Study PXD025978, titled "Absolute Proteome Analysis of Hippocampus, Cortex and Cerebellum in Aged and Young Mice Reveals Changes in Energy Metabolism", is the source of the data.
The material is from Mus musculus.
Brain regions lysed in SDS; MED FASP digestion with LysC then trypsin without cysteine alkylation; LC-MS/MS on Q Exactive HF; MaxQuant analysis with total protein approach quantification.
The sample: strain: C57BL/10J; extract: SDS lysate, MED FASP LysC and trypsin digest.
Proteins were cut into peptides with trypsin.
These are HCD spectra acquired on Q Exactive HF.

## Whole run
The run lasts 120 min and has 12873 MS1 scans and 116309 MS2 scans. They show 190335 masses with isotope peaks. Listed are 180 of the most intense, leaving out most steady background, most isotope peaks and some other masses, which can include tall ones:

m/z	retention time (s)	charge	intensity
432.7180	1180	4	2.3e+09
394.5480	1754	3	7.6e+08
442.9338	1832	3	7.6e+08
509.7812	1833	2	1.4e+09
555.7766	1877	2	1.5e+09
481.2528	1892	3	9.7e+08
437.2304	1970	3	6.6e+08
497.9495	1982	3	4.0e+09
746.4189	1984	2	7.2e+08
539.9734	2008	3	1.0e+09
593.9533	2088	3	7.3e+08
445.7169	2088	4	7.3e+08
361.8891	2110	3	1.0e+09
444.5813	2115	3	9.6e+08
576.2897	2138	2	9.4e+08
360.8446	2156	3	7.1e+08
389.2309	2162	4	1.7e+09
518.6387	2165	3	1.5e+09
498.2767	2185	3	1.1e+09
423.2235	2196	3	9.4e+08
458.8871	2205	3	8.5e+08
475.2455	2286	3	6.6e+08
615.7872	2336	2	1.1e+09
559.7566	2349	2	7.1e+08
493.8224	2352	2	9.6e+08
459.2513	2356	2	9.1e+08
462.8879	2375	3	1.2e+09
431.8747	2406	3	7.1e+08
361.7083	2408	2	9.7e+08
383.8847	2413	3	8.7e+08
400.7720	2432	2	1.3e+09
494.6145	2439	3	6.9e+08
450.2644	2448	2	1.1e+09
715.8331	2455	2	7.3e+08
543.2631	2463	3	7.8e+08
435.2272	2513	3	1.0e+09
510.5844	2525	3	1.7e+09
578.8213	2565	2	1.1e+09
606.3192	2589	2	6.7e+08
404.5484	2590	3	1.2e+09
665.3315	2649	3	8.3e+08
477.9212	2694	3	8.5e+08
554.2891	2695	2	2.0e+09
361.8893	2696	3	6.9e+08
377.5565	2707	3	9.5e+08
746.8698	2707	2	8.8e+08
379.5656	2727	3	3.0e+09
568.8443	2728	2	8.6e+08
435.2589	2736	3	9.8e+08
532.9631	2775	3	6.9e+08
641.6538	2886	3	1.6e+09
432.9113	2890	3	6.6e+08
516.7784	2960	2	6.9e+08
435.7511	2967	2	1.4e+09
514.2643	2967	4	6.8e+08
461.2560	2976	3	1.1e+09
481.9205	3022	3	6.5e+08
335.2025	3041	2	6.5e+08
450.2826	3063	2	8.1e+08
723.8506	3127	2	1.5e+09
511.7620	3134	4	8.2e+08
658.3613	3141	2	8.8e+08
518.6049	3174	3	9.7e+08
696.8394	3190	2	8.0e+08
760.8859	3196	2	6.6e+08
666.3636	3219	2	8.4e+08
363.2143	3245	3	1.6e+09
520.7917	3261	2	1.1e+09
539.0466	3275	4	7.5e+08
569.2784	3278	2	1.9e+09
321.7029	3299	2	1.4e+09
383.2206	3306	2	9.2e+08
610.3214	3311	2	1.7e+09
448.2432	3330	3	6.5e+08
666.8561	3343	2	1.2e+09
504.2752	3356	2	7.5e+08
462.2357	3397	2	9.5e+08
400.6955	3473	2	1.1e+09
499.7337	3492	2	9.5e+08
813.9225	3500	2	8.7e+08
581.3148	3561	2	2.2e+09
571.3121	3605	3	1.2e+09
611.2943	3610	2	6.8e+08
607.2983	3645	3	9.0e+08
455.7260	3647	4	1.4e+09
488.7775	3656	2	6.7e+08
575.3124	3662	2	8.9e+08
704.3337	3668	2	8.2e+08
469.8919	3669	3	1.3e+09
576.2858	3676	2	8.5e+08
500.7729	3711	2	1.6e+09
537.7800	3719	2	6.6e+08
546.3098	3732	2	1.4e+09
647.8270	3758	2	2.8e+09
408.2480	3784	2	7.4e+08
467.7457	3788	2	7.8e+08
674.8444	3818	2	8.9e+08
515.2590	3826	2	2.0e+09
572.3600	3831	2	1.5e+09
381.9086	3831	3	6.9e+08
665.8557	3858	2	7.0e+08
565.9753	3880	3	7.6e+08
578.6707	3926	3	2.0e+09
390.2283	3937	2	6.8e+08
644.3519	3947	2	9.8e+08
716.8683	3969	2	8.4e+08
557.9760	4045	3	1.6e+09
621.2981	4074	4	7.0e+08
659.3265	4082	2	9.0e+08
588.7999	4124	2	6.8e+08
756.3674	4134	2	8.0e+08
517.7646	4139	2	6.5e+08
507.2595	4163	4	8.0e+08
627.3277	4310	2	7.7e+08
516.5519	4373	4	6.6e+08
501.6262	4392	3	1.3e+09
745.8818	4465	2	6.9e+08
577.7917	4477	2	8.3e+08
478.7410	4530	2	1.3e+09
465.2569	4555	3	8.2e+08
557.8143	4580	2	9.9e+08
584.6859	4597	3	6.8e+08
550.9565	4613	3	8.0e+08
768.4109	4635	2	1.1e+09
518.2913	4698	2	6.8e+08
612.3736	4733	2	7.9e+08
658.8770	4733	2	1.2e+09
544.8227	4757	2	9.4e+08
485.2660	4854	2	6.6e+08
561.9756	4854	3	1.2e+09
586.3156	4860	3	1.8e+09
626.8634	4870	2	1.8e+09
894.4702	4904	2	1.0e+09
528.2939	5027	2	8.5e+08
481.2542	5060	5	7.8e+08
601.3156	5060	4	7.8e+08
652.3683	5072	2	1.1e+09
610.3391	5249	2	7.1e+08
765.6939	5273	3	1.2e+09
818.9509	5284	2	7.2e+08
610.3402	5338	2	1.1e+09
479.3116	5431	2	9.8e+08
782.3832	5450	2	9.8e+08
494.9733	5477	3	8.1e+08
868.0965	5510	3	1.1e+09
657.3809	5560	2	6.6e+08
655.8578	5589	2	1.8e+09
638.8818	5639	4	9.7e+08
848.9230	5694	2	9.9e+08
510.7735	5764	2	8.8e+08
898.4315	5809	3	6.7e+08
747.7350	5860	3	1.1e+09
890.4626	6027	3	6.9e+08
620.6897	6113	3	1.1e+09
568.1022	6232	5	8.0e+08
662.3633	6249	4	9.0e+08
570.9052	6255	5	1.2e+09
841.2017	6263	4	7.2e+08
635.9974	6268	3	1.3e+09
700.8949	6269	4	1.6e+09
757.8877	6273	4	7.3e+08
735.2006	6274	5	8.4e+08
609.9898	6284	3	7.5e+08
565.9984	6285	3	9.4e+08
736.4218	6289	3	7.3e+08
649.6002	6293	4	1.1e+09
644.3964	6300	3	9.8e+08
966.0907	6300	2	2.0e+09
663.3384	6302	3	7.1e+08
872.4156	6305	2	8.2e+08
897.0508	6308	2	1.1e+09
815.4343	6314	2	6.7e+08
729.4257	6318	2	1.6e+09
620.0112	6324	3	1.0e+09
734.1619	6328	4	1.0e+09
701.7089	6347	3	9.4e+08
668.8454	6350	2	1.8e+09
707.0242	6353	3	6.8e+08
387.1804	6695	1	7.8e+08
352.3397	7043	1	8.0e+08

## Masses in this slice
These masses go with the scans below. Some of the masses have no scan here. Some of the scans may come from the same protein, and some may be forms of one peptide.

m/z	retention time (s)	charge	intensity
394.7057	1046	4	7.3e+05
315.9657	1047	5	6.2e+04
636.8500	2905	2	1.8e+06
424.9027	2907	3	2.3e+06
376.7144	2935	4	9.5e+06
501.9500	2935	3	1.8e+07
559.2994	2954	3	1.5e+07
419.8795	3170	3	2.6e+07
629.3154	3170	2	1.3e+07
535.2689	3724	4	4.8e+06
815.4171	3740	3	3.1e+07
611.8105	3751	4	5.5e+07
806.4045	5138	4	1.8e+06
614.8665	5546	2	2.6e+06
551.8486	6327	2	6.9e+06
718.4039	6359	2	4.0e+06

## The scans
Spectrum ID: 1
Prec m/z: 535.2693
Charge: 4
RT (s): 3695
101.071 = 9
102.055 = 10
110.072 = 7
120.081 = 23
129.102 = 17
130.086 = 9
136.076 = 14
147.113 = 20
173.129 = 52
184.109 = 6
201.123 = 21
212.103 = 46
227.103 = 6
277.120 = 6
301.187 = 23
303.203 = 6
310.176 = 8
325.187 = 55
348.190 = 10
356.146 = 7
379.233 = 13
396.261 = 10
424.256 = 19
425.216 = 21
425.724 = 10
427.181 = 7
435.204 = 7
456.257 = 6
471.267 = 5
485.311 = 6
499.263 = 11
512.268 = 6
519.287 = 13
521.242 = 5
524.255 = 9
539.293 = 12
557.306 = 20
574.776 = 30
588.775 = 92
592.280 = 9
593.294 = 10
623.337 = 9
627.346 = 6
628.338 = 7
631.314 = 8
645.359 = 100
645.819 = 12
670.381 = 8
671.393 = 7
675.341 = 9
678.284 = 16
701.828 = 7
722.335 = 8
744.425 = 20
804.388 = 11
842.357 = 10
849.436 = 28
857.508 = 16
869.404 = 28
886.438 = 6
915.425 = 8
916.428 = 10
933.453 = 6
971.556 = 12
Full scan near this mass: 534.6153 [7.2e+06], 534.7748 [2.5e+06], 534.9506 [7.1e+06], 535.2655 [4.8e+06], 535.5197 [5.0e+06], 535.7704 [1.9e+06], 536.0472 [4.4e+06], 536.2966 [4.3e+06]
Assignments: b9^2 at 588.775 | y7 at 849.436 | y7^2 at 425.216 | y1 at 147.113 | y1-H2O at 129.102 | b5 at 678.284 | immonium Y at 136.076 | internal QDVR at 499.263 | immonium E at 102.055 | b7-NH3 at 916.428 | b8^2 at 524.255 | immonium Q at 101.071 | y5 at 623.337 | y1-NH3 at 130.086 | y2 at 310.176 | internal PEEA at 427.181 | b3 at 435.204 | internal PEE at 356.146 | b7 at 933.453
Proposed sequence: RDYQDVRNEIPEEALYK, very high
Source protein: Plasma membrane calcium-transporting ATPase 1 (Atp2b1, G5E829)
Likely also present: SIFEYEPGK (2+), giving b2 at 201.123 | y3 at 301.187 | b3 at 348.190 | y5 at 593.294 | y6 at 722.335 | y7 at 869.404

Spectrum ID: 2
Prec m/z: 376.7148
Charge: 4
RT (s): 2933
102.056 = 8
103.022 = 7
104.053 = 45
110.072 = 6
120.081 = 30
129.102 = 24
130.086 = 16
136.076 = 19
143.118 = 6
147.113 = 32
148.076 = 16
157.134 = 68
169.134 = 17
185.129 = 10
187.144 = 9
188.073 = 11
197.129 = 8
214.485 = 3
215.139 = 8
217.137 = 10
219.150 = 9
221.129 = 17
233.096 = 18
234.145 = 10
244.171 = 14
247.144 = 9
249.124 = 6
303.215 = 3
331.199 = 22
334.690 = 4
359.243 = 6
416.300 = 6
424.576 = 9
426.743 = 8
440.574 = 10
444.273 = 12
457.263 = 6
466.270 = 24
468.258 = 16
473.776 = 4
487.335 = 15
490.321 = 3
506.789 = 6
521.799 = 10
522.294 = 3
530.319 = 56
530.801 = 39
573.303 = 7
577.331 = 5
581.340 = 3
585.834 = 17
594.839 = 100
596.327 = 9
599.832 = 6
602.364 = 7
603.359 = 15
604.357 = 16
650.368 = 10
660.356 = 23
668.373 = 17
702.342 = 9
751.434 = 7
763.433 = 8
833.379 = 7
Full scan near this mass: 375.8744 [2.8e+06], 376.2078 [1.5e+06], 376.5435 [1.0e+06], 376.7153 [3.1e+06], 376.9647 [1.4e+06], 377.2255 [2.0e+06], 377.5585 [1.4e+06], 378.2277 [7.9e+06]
Assignments: y10^2 at 594.839 | a2 at 157.134 | y9^2 at 530.319 | immonium M at 104.053 | y1 at 147.113 | y1-H2O at 129.102 | y11^2 at 660.356 | y10-H2O^2 at 585.834 | y1-NH3 at 130.086 | y4 at 487.335 | y4^2 at 244.171 | y11^3 at 440.574 | b2 at 185.129 | y9-NH3^2 at 521.799 | immonium E at 102.056 | y5 at 602.364 | y3 at 416.300 | y8^2 at 473.776 | y2 at 303.215
Proposed sequence: ALMELRSTDALRK, very high
Source protein: Plasma membrane calcium-transporting ATPase 1 (Atp2b1, G5E829)

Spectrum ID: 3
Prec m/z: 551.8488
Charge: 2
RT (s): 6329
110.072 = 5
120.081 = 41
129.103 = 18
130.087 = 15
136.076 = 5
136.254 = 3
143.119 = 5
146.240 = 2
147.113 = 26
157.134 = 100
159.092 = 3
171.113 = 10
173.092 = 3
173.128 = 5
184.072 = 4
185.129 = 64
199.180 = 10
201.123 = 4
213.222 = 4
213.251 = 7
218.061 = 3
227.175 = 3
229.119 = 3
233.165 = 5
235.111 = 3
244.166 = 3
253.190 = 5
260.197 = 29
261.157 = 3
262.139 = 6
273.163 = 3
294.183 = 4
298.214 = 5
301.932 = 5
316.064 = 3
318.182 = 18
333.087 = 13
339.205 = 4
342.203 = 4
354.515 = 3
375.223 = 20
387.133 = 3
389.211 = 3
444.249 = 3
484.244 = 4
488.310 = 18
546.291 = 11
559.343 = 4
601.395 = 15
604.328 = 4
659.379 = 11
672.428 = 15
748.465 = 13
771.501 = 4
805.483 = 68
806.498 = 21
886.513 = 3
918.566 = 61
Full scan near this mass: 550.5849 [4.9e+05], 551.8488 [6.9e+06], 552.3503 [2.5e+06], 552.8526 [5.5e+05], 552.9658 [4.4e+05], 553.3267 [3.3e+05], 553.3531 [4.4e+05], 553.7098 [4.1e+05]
Assignments: a2 at 157.134 | y7 at 805.483 | b2 at 185.129 | y8 at 918.566 | immonium F at 120.081 | y2 at 260.197 | y1 at 147.113 | y3 at 375.223 | y1-H2O at 129.103 | y4 at 488.310 | internal LGF at 318.182 | y5 at 601.395 | y1-NH3 at 130.087 | y6 at 748.465 | internal LG at 171.113 | internal LL-CO at 199.180 | b3 at 298.214 | internal LG-CO at 143.119 | internal LD-CO at 201.123 | internal LLD at 342.203 | internal LL at 227.175 | internal LD at 229.119
Proposed sequence: ALLGFLLDLK, very high
Source protein: Plasma membrane calcium-transporting ATPase 1 (Atp2b1, G5E829)

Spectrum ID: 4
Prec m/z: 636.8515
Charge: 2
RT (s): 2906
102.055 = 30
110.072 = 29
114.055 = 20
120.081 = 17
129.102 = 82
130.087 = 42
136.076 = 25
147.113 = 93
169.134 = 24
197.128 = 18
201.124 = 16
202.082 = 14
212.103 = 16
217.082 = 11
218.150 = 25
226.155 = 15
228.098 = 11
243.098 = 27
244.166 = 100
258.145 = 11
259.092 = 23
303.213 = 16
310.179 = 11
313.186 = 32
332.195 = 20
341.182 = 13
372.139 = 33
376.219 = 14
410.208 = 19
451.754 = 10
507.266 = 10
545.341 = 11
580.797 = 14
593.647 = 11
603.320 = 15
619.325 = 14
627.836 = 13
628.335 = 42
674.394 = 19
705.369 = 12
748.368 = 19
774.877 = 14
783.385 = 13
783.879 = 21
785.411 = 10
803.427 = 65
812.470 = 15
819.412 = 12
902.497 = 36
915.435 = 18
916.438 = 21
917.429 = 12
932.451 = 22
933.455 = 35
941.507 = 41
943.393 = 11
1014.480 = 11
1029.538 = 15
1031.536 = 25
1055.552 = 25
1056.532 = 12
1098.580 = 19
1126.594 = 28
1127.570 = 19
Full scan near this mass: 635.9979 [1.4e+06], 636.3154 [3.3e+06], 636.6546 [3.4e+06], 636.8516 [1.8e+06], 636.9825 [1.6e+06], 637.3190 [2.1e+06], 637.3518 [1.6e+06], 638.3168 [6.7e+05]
Assignments: y1 at 147.113 | y1-H2O at 129.102 | p-NH3^2 at 628.335 | y1-NH3 at 130.087 | b8 at 941.507 | immonium E at 102.055 | b10 at 1126.594 | b9 at 1055.552 | y2 at 218.150 | y3 at 332.195 | y2-NH3 at 201.124 | b7 at 812.470 | b2 at 202.082 | p-H2O^2 at 627.836
Proposed sequence: NSLLREVENAK, very high
Source protein: Liprin-alpha 1 (Ppfia1, B8QI33)

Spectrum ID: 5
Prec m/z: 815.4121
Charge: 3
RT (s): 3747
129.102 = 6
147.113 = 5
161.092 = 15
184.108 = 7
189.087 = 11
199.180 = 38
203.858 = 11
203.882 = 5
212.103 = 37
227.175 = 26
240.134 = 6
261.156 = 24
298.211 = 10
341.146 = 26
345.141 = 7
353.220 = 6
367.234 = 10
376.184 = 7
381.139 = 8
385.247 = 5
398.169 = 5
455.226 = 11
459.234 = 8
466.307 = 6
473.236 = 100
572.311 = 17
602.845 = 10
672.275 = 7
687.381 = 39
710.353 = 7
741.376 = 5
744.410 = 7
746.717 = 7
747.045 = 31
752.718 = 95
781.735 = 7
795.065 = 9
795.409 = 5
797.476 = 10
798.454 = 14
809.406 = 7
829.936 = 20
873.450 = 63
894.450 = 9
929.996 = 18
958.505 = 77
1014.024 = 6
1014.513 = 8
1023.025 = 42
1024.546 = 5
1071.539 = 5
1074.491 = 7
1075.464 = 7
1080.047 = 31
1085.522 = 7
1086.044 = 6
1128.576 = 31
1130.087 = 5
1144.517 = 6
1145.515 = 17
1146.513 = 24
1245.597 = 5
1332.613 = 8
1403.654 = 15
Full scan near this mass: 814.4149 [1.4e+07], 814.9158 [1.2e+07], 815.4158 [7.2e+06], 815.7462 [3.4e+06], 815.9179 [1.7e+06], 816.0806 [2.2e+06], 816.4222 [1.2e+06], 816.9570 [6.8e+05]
Assignments: y21^3 at 752.718 | y18^2 at 958.505 | y16^2 at 873.450 | y19^2 at 1023.025 | y21^2 at 1128.576 | y20^2 at 1080.047 | internal PNE at 341.146 | y5^2 at 261.156 | y15^2 at 829.936 | y17^2 at 929.996 | a2 at 161.092 | b2 at 189.087 | y10^2 at 602.845 | y19-NH3^2 at 1014.513 | y13^2 at 744.410 | p-H2O^3 at 809.406 | y1-H2O at 129.102 | y19-H2O^2 at 1014.024 | internal PNEG at 398.169 | y1 at 147.113 | y20-NH3^2 at 1071.539
Proposed sequence: TSPNEGLSGNPADLERREAVFGK, very high
Source protein: Plasma membrane calcium-transporting ATPase 1 (Atp2b1, G5E829)

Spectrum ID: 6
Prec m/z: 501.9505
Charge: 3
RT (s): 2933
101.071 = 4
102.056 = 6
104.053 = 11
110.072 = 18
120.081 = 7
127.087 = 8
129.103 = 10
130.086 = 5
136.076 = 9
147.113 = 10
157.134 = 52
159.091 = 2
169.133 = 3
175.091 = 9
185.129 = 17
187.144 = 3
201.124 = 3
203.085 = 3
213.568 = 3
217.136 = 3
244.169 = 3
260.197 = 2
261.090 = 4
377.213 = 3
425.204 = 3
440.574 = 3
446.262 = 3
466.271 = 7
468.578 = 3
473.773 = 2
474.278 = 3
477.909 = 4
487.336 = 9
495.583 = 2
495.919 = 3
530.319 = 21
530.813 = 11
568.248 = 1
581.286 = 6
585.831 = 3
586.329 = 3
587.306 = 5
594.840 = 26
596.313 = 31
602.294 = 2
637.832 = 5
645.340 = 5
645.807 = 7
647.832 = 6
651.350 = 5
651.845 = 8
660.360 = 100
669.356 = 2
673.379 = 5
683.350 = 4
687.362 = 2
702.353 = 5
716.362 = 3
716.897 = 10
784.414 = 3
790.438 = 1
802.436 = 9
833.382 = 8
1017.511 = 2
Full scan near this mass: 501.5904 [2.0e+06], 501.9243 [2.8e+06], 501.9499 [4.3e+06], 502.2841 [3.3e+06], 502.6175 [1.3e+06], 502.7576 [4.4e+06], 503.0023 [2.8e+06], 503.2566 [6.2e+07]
Same neutral mass as scan 2, at another charge and at about the same time. Shared peaks include scan 2's y1, y4, y4^2, y8^2, y9^2, y10^2, y11^2 and y11^3.
Assignments: y11^2 at 660.360 | a2 at 157.134 | y10^2 at 594.840 | y9^2 at 530.319 | b2 at 185.129 | immonium M at 104.053 | y1-H2O at 129.103 | y1 at 147.113 | y12^2 at 716.897 | y4 at 487.336 | y11-NH3^2 at 651.845 | immonium E at 102.056 | y1-NH3 at 130.086 | y11-H2O^2 at 651.350 | internal ME at 261.090 | y11^3 at 440.574 | y10-NH3^2 at 586.329 | y10-H2O^2 at 585.831 | y4^2 at 244.169 | b7-NH3 at 784.414 | y8^2 isotope at 474.278 | y8^2 at 473.773 | b9 at 1017.511 | y7 at 790.438
Proposed sequence: ALMELRSTDALRK, very high
Source protein: Plasma membrane calcium-transporting ATPase 1 (Atp2b1, G5E829)

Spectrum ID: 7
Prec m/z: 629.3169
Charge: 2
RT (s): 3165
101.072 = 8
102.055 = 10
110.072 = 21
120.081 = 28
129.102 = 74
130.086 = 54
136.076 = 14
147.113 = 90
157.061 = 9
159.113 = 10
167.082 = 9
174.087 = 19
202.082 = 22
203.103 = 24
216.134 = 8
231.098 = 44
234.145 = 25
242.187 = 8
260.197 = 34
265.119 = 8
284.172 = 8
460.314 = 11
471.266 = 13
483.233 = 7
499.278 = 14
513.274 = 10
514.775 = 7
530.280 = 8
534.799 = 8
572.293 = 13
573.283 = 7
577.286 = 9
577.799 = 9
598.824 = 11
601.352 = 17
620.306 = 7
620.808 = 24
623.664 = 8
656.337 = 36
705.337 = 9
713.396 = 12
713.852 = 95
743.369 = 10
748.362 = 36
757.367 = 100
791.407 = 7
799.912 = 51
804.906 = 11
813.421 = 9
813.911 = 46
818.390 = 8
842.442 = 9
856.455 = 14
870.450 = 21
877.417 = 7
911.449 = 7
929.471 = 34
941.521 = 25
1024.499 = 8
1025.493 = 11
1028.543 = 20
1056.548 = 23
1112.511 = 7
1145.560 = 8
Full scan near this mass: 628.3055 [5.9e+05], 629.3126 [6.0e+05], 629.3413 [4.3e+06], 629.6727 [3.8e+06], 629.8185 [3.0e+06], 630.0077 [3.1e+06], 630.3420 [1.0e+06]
Assignments: y1 at 147.113 | y1-H2O at 129.102 | y1-NH3 at 130.086 | immonium F at 120.081 | y8 at 941.521 | y2 at 234.145 | p-NH3^2 at 620.808 | y9 at 1056.548 | b2 at 202.082 | a2 at 174.087 | y10^2 at 572.293 | y8^2 at 471.266 | y2-H2O at 216.134 | b8 at 877.417 | p-H2O^2 at 620.306
Proposed sequence: NSDGSFRIFSK, very high
Source protein: Plasma membrane calcium-transporting ATPase 1 (Atp2b1, G5E829)

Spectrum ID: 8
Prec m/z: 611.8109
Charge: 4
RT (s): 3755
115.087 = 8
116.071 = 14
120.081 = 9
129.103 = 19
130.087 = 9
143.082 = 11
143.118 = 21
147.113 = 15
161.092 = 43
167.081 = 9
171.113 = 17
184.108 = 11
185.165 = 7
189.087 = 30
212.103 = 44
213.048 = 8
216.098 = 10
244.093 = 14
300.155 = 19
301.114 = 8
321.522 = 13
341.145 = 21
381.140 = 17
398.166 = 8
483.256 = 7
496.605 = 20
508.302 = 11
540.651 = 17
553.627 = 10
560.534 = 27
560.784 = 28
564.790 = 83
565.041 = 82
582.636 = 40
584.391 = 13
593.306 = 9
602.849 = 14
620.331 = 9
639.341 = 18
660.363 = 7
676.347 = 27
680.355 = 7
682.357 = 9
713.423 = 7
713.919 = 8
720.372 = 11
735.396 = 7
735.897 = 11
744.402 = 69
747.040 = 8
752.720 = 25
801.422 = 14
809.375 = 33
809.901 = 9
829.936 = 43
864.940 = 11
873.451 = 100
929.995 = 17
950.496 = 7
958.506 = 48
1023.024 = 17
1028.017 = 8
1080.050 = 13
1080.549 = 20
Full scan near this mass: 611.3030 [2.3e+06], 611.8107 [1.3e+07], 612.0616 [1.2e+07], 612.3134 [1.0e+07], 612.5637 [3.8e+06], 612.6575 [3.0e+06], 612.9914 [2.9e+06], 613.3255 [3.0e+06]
The same neutral mass as scan 5, at another charge and at about the same time. Recurring here: scan 5's y13^2, y15^2, y16^2, y17^2, y18^2, y19^2, y20^2 and y21^3.
Assignments: y16^2 at 873.451 | y21^4 at 564.790 | y21^4 isotope at 565.041 | y13^2 at 744.402 | y18^2 at 958.506 | internal PN at 212.103 | a2 at 161.092 | y15^2 at 829.936 | y16^3 at 582.636 | b2 at 189.087 | y21^3 at 752.720 | internal PNE at 341.145 | internal GL-CO at 143.118 | y20^2 isotope at 1080.549 | y13^3 at 496.605 | y1-H2O at 129.103 | internal EGL at 300.155 | y18^3 at 639.341 | y19^2 at 1023.024 | internal GL at 171.113 | y17^2 at 929.995 | y1 at 147.113 | internal NE at 244.093 | y10^2 at 602.849 | y14^2 at 801.422 | y8^3 at 321.522 | y20^2 at 1080.050 | internal PN-CO at 184.108 | y13-NH3^2 at 735.897 | y16-NH3^2 at 864.940 | y20^3 at 720.372 | internal NE-CO at 216.098 | y15^3 at 553.627 | immonium F at 120.081 | y17^3 at 620.331 | y19^3 at 682.357 | y1-NH3 at 130.087 | internal PNEG at 398.166 | internal NEG at 301.114 | y11^2 at 660.363 | y13-H2O^2 at 735.396
Proposed sequence: TSPNEGLSGNPADLERREAVFGK, very high
Source protein: Plasma membrane calcium-transporting ATPase 1 (Atp2b1, G5E829)

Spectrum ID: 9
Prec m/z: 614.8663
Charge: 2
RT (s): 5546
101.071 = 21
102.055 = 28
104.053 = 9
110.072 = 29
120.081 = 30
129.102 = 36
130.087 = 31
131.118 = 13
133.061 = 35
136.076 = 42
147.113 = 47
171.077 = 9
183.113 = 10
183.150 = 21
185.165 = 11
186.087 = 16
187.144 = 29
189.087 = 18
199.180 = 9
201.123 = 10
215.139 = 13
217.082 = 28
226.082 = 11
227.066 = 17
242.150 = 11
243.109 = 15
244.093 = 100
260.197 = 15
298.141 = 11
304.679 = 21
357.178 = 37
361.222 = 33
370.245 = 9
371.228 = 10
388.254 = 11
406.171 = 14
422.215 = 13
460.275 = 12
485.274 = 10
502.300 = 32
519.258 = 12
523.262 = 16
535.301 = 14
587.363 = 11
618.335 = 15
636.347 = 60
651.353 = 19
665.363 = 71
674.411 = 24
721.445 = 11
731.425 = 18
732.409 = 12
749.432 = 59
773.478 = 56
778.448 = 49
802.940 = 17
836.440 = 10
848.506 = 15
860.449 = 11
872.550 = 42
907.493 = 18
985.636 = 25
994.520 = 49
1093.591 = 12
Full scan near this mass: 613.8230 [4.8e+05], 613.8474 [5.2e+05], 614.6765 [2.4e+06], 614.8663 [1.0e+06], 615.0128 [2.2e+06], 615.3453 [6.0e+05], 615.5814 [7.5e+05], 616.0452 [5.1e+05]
Assignments: b2 at 244.093 | y7 at 773.478 | y1 at 147.113 | y8 at 872.550 | b3 at 357.178 | y1-H2O at 129.102 | y1-NH3 at 130.087 | immonium E at 102.055 | y9 at 985.636 | y6 at 674.411 | immonium Q at 101.071 | b2-NH3 at 227.066 | y2 at 260.197 | y4 at 460.275 | b2-H2O at 226.082
Proposed sequence: DQLVVTIEALK, high
Source protein: Liprin-alpha 1 (Ppfia1, B8QI33)
Likely also present: TLGHNLLVSELYNQLK (3+), giving b2 at 215.139 | y3 at 388.254 | y4 at 502.300 | b5 at 523.262 | b6 at 636.347 | y5 at 665.363 | b7 at 749.432 | y6 at 778.448 | b8 at 848.506 | y7 at 907.493 | y8 at 994.520 | y9 at 1093.591

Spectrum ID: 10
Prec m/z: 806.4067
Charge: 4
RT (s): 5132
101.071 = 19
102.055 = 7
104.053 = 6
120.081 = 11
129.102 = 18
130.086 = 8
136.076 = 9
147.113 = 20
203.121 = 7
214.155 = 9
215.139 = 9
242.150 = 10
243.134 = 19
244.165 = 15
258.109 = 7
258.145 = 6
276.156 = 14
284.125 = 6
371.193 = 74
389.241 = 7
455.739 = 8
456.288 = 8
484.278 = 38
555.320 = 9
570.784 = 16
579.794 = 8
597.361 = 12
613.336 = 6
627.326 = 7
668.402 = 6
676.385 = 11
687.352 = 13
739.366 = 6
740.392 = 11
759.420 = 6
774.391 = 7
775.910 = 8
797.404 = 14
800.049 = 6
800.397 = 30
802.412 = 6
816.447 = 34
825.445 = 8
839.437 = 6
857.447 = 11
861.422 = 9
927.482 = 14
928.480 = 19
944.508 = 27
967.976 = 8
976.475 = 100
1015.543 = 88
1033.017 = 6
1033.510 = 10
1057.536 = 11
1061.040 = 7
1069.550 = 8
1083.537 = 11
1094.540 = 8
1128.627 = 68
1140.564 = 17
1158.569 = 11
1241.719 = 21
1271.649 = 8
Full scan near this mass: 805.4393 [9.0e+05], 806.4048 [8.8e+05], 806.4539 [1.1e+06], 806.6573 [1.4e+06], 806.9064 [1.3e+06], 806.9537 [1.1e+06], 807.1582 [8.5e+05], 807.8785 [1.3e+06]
Assignments: y18^2 at 976.475 | y1 at 147.113 | immonium Q at 101.071 | b10 at 928.480 | y1-H2O at 129.102 | b12-H2O at 1140.564 | b12-H2O^2 at 570.784 | y2 at 244.165 | y6 at 687.352 | y20^2 at 1083.537 | immonium F at 120.081 | b12 at 1158.569 | b11 at 1057.536 | b9 at 857.447 | y19^2 isotope at 1033.510 | internal GLA at 242.150 | y8 at 861.422 | b5 at 555.320 | b10-H2O^2 at 455.739 | b13 at 1271.649 | y1-NH3 at 130.086 | b12^2 at 579.794 | y18-NH3^2 at 967.976 | b13-H2O^2 at 627.326 | y7 at 774.391 | immonium E at 102.055 | b9-H2O at 839.437 | immonium M at 104.053 | y19^2 at 1033.017
Proposed sequence: DIRGLASGSAETLPANFRVTSSMSSPSMQPK, high
Source protein: Liprin-alpha 1 (Ppfia1, B8QI33)
Likely also present: IEQIIAQGEQLIEK (2+), giving b2 at 243.134 | y2 at 276.156 | b3 at 371.193 | y3 at 389.241 | b4 at 484.278 | b5 at 597.361 | b6 at 668.402 | y6 at 759.420 | y7 at 816.447 | y8 at 944.508 | y9 at 1015.543 | y10 at 1128.627 | y11 at 1241.719

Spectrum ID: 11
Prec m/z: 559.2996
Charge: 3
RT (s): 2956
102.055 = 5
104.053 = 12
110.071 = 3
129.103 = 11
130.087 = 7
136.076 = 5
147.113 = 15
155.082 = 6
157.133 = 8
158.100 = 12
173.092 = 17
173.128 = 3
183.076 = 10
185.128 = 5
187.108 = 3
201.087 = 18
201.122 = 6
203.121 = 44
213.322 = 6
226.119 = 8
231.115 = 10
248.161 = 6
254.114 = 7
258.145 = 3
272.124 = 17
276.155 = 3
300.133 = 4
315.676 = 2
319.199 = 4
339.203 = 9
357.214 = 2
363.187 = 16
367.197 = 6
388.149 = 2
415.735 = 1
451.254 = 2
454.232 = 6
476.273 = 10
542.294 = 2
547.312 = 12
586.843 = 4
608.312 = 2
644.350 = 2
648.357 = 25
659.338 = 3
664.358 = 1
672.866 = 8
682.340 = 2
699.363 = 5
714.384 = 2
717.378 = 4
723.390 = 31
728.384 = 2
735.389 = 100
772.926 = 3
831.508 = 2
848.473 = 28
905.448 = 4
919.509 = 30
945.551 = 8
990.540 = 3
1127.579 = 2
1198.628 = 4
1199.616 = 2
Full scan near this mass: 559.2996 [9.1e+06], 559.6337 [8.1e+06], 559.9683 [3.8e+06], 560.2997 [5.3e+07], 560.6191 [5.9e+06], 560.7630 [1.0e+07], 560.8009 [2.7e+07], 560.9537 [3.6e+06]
Assignments: a2 at 203.121 | y14^2 at 723.390 | y1 at 147.113 | immonium M at 104.053 | y1-H2O at 129.103 | b2 at 231.115 | y9 at 945.551 | y13^2 at 672.866 | y1-NH3 at 130.087 | y2 at 248.161 | y3 at 319.199 | y11^2 at 586.843 | y15^2 at 772.926 | internal VTG at 258.145 | internal AIAT at 357.214 | internal TGDN at 388.149 | y8 at 831.508 | y14-H2O^2 at 714.384 | y12^2 at 644.350 | y13-NH3^2 at 664.358
Proposed sequence: MVTGDNINTARAIATK, very high
Source protein: Plasma membrane calcium-transporting ATPase 1 (Atp2b1, G5E829)

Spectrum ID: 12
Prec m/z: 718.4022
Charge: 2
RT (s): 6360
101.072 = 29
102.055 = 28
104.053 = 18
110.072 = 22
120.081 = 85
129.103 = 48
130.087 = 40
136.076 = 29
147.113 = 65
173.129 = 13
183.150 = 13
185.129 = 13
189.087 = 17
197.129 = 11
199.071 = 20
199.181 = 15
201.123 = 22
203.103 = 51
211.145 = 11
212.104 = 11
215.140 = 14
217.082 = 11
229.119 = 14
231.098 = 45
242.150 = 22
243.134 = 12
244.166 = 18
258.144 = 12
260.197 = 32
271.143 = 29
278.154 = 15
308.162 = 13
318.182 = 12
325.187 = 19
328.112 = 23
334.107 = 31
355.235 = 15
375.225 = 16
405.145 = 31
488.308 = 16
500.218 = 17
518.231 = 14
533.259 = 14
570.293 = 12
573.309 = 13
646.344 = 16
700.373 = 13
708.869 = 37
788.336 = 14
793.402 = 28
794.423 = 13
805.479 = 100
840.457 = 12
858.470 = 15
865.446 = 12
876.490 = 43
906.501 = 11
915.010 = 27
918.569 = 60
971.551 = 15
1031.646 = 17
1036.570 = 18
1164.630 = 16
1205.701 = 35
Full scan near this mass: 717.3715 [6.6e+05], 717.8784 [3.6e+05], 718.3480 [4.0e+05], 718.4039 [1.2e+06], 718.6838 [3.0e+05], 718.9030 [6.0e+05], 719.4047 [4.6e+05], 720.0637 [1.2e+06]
Relative to scan 3, the neutral mass is about 333.11 Da heavier. Shared peaks include scan 3's y1, y2, y3, y4, y7 and y8. Shifted by that mass: that scan's b2 to 518.231 (b5 here).
Assignments: y7 at 805.479 | immonium F at 120.081 | y1 at 147.113 | y8 at 918.569 | a2 at 203.103 | y1-H2O at 129.103 | b2 at 231.098 | y1-NH3 at 130.087 | y11 at 1205.701 | y2 at 260.197 | b4 at 405.145 | b3 at 334.107 | immonium E at 102.055 | internal LD-CO at 201.123 | y9 at 1031.646 | b5-H2O at 500.218 | y3 at 375.225 | y4 at 488.308 | internal ALLG at 355.235 | b5 at 518.231 | internal LD at 229.119 | internal AL at 185.129 | internal LGF at 318.182
Proposed sequence: TECALLGFLLDLK, high
Source protein: Plasma membrane calcium-transporting ATPase 1 (Atp2b1, G5E829)

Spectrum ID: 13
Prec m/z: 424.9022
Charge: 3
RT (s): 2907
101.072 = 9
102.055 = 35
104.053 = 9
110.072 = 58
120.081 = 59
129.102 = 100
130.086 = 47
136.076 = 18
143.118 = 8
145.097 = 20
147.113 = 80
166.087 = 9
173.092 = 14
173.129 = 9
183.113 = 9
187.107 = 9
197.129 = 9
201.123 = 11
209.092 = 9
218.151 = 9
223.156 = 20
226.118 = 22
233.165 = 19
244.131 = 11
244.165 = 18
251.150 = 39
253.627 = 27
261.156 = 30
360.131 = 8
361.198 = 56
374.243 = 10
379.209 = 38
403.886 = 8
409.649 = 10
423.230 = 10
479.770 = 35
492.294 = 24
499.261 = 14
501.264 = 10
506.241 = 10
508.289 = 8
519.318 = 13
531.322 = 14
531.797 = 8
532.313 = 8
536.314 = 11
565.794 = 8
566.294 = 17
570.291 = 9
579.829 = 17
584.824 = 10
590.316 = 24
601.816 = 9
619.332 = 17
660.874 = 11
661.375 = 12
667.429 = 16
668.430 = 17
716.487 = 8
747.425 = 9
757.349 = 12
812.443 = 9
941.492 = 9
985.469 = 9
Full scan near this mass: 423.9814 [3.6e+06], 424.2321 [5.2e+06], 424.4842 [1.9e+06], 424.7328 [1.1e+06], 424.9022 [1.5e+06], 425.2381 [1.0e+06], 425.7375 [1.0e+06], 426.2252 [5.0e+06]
Assignments: y1-H2O at 129.102 | y1 at 147.113 | y1-NH3 at 130.086 | immonium E at 102.055 | y8^2 at 479.770 | y10^2 at 579.829 | y9^2 at 536.314 | y2-NH3 at 201.123 | y7^2 at 423.230 | y2 at 218.151
Proposed sequence: NSLLREVENAK, very high
Source protein: Liprin-alpha 1 (Ppfia1, B8QI33)

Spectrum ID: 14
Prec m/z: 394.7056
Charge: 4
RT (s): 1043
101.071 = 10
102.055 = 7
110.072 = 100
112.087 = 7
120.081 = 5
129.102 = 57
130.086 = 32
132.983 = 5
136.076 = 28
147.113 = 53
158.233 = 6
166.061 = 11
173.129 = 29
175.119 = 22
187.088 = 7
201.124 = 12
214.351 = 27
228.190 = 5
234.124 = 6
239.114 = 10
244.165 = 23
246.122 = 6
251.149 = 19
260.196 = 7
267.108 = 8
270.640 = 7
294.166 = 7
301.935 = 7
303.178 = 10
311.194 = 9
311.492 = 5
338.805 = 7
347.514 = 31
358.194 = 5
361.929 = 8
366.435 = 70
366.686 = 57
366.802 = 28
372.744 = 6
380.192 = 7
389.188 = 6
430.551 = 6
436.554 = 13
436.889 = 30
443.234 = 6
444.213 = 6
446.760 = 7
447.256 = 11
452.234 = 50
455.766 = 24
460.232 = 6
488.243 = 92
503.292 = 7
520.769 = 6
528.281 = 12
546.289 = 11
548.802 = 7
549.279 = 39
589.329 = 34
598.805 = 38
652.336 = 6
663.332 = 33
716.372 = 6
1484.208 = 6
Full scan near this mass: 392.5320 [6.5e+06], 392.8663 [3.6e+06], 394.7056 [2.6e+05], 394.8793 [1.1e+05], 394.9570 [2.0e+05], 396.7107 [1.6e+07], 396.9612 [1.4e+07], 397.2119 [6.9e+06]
Assignments: immonium H at 110.072 | y12^3 at 488.243 | y12^4 at 366.435 | y12^4 isotope at 366.686 | y7^2 at 452.234 | y9^2 at 549.279 | y10^2 at 598.805 | y11^2 at 663.332 | y8^3 at 347.514 | y1 at 175.119 | b2 at 251.149 | immonium Q at 101.071 | y2 at 303.178 | immonium E at 102.055 | b3 at 380.192 | immonium R-NH3 at 112.087 | y4 at 503.292 | y7-H2O^2 at 443.234 | y8^2 at 520.769
Proposed sequence: LHEVGHERDSLQR, very high
Source protein: Liprin-alpha 1 (Ppfia1, B8QI33)

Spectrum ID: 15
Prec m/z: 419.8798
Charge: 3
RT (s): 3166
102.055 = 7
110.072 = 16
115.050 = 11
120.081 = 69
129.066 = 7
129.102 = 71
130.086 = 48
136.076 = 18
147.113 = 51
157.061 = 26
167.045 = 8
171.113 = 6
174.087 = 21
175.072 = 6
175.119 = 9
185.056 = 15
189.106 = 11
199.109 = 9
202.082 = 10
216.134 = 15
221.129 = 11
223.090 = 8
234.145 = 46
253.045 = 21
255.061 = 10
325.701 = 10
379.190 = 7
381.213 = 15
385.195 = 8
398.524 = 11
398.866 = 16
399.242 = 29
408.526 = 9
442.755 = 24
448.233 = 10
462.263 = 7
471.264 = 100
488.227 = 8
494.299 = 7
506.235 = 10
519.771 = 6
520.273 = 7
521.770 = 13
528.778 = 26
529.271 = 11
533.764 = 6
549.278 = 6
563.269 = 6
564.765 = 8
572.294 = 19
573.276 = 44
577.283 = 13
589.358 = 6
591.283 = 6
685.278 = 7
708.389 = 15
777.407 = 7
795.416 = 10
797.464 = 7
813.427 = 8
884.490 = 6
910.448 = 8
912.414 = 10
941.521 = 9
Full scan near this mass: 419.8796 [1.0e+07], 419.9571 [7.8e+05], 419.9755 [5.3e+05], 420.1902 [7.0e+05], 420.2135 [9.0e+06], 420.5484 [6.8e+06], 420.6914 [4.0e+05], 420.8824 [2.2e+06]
Same neutral mass as scan 7, in a different charge state and at about the same time. Recurring here: scan 7's b2, y1, y2, y8, y8^2 and y10^2.
Assignments: y8^2 at 471.264 | y1-H2O at 129.102 | immonium F at 120.081 | y1 at 147.113 | y1-NH3 at 130.086 | y2 at 234.145 | y9^2 at 528.778 | y7^2 at 442.755 | a2 at 174.087 | y10^2 at 572.294 | y3 at 381.213 | y2-H2O at 216.134 | b2-NH3 at 185.056 | internal GSFR at 448.233 | y5^2 at 325.701 | b2 at 202.082 | y8 at 941.521 | y9-H2O^2 isotope at 520.273 | y6 at 797.464 | y8-H2O^2 at 462.263 | y4 at 494.299 | y9-H2O^2 at 519.771
Proposed sequence: NSDGSFRIFSK, very high
Source protein: Plasma membrane calcium-transporting ATPase 1 (Atp2b1, G5E829)

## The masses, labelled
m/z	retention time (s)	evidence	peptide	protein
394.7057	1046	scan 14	LHEVGHERDSLQR	Ppfia1
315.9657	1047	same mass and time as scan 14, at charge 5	LHEVGHERDSLQR	Ppfia1
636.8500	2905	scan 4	NSLLREVENAK	Ppfia1
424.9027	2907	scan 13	NSLLREVENAK	Ppfia1
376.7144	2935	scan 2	ALMELRSTDALRK	Atp2b1
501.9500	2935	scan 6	ALMELRSTDALRK	Atp2b1
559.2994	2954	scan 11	MVTGDNINTARAIATK	Atp2b1
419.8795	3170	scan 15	NSDGSFRIFSK	Atp2b1
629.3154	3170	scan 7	NSDGSFRIFSK	Atp2b1
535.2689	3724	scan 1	RDYQDVRNEIPEEALYK	Atp2b1
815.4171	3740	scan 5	TSPNEGLSGNPADLERREAVFGK	Atp2b1
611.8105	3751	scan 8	TSPNEGLSGNPADLERREAVFGK	Atp2b1
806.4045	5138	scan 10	DIRGLASGSAETLPANFRVTSSMSSPSMQPK	Ppfia1
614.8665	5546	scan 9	DQLVVTIEALK	Ppfia1
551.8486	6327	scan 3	ALLGFLLDLK	Atp2b1
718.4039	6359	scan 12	TECALLGFLLDLK	Atp2b1

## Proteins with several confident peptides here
- Scans 1, 2, 3, 5, 6, 7, 8, 11, 12 and 15: 7 peptides of Plasma membrane calcium-transporting ATPase 1 (Atp2b1, G5E829). These scans cover residues 36-48, 65-87, 545-574, 591-601 and 706-721 of its 1220 residues.
- Scans 4, 9, 10, 13 and 14: 4 peptides of Liprin-alpha 1 (Ppfia1, B8QI33). These scans cover residues 68-80, 501-511, 522-532 and 1213-1243 of its 1267 residues.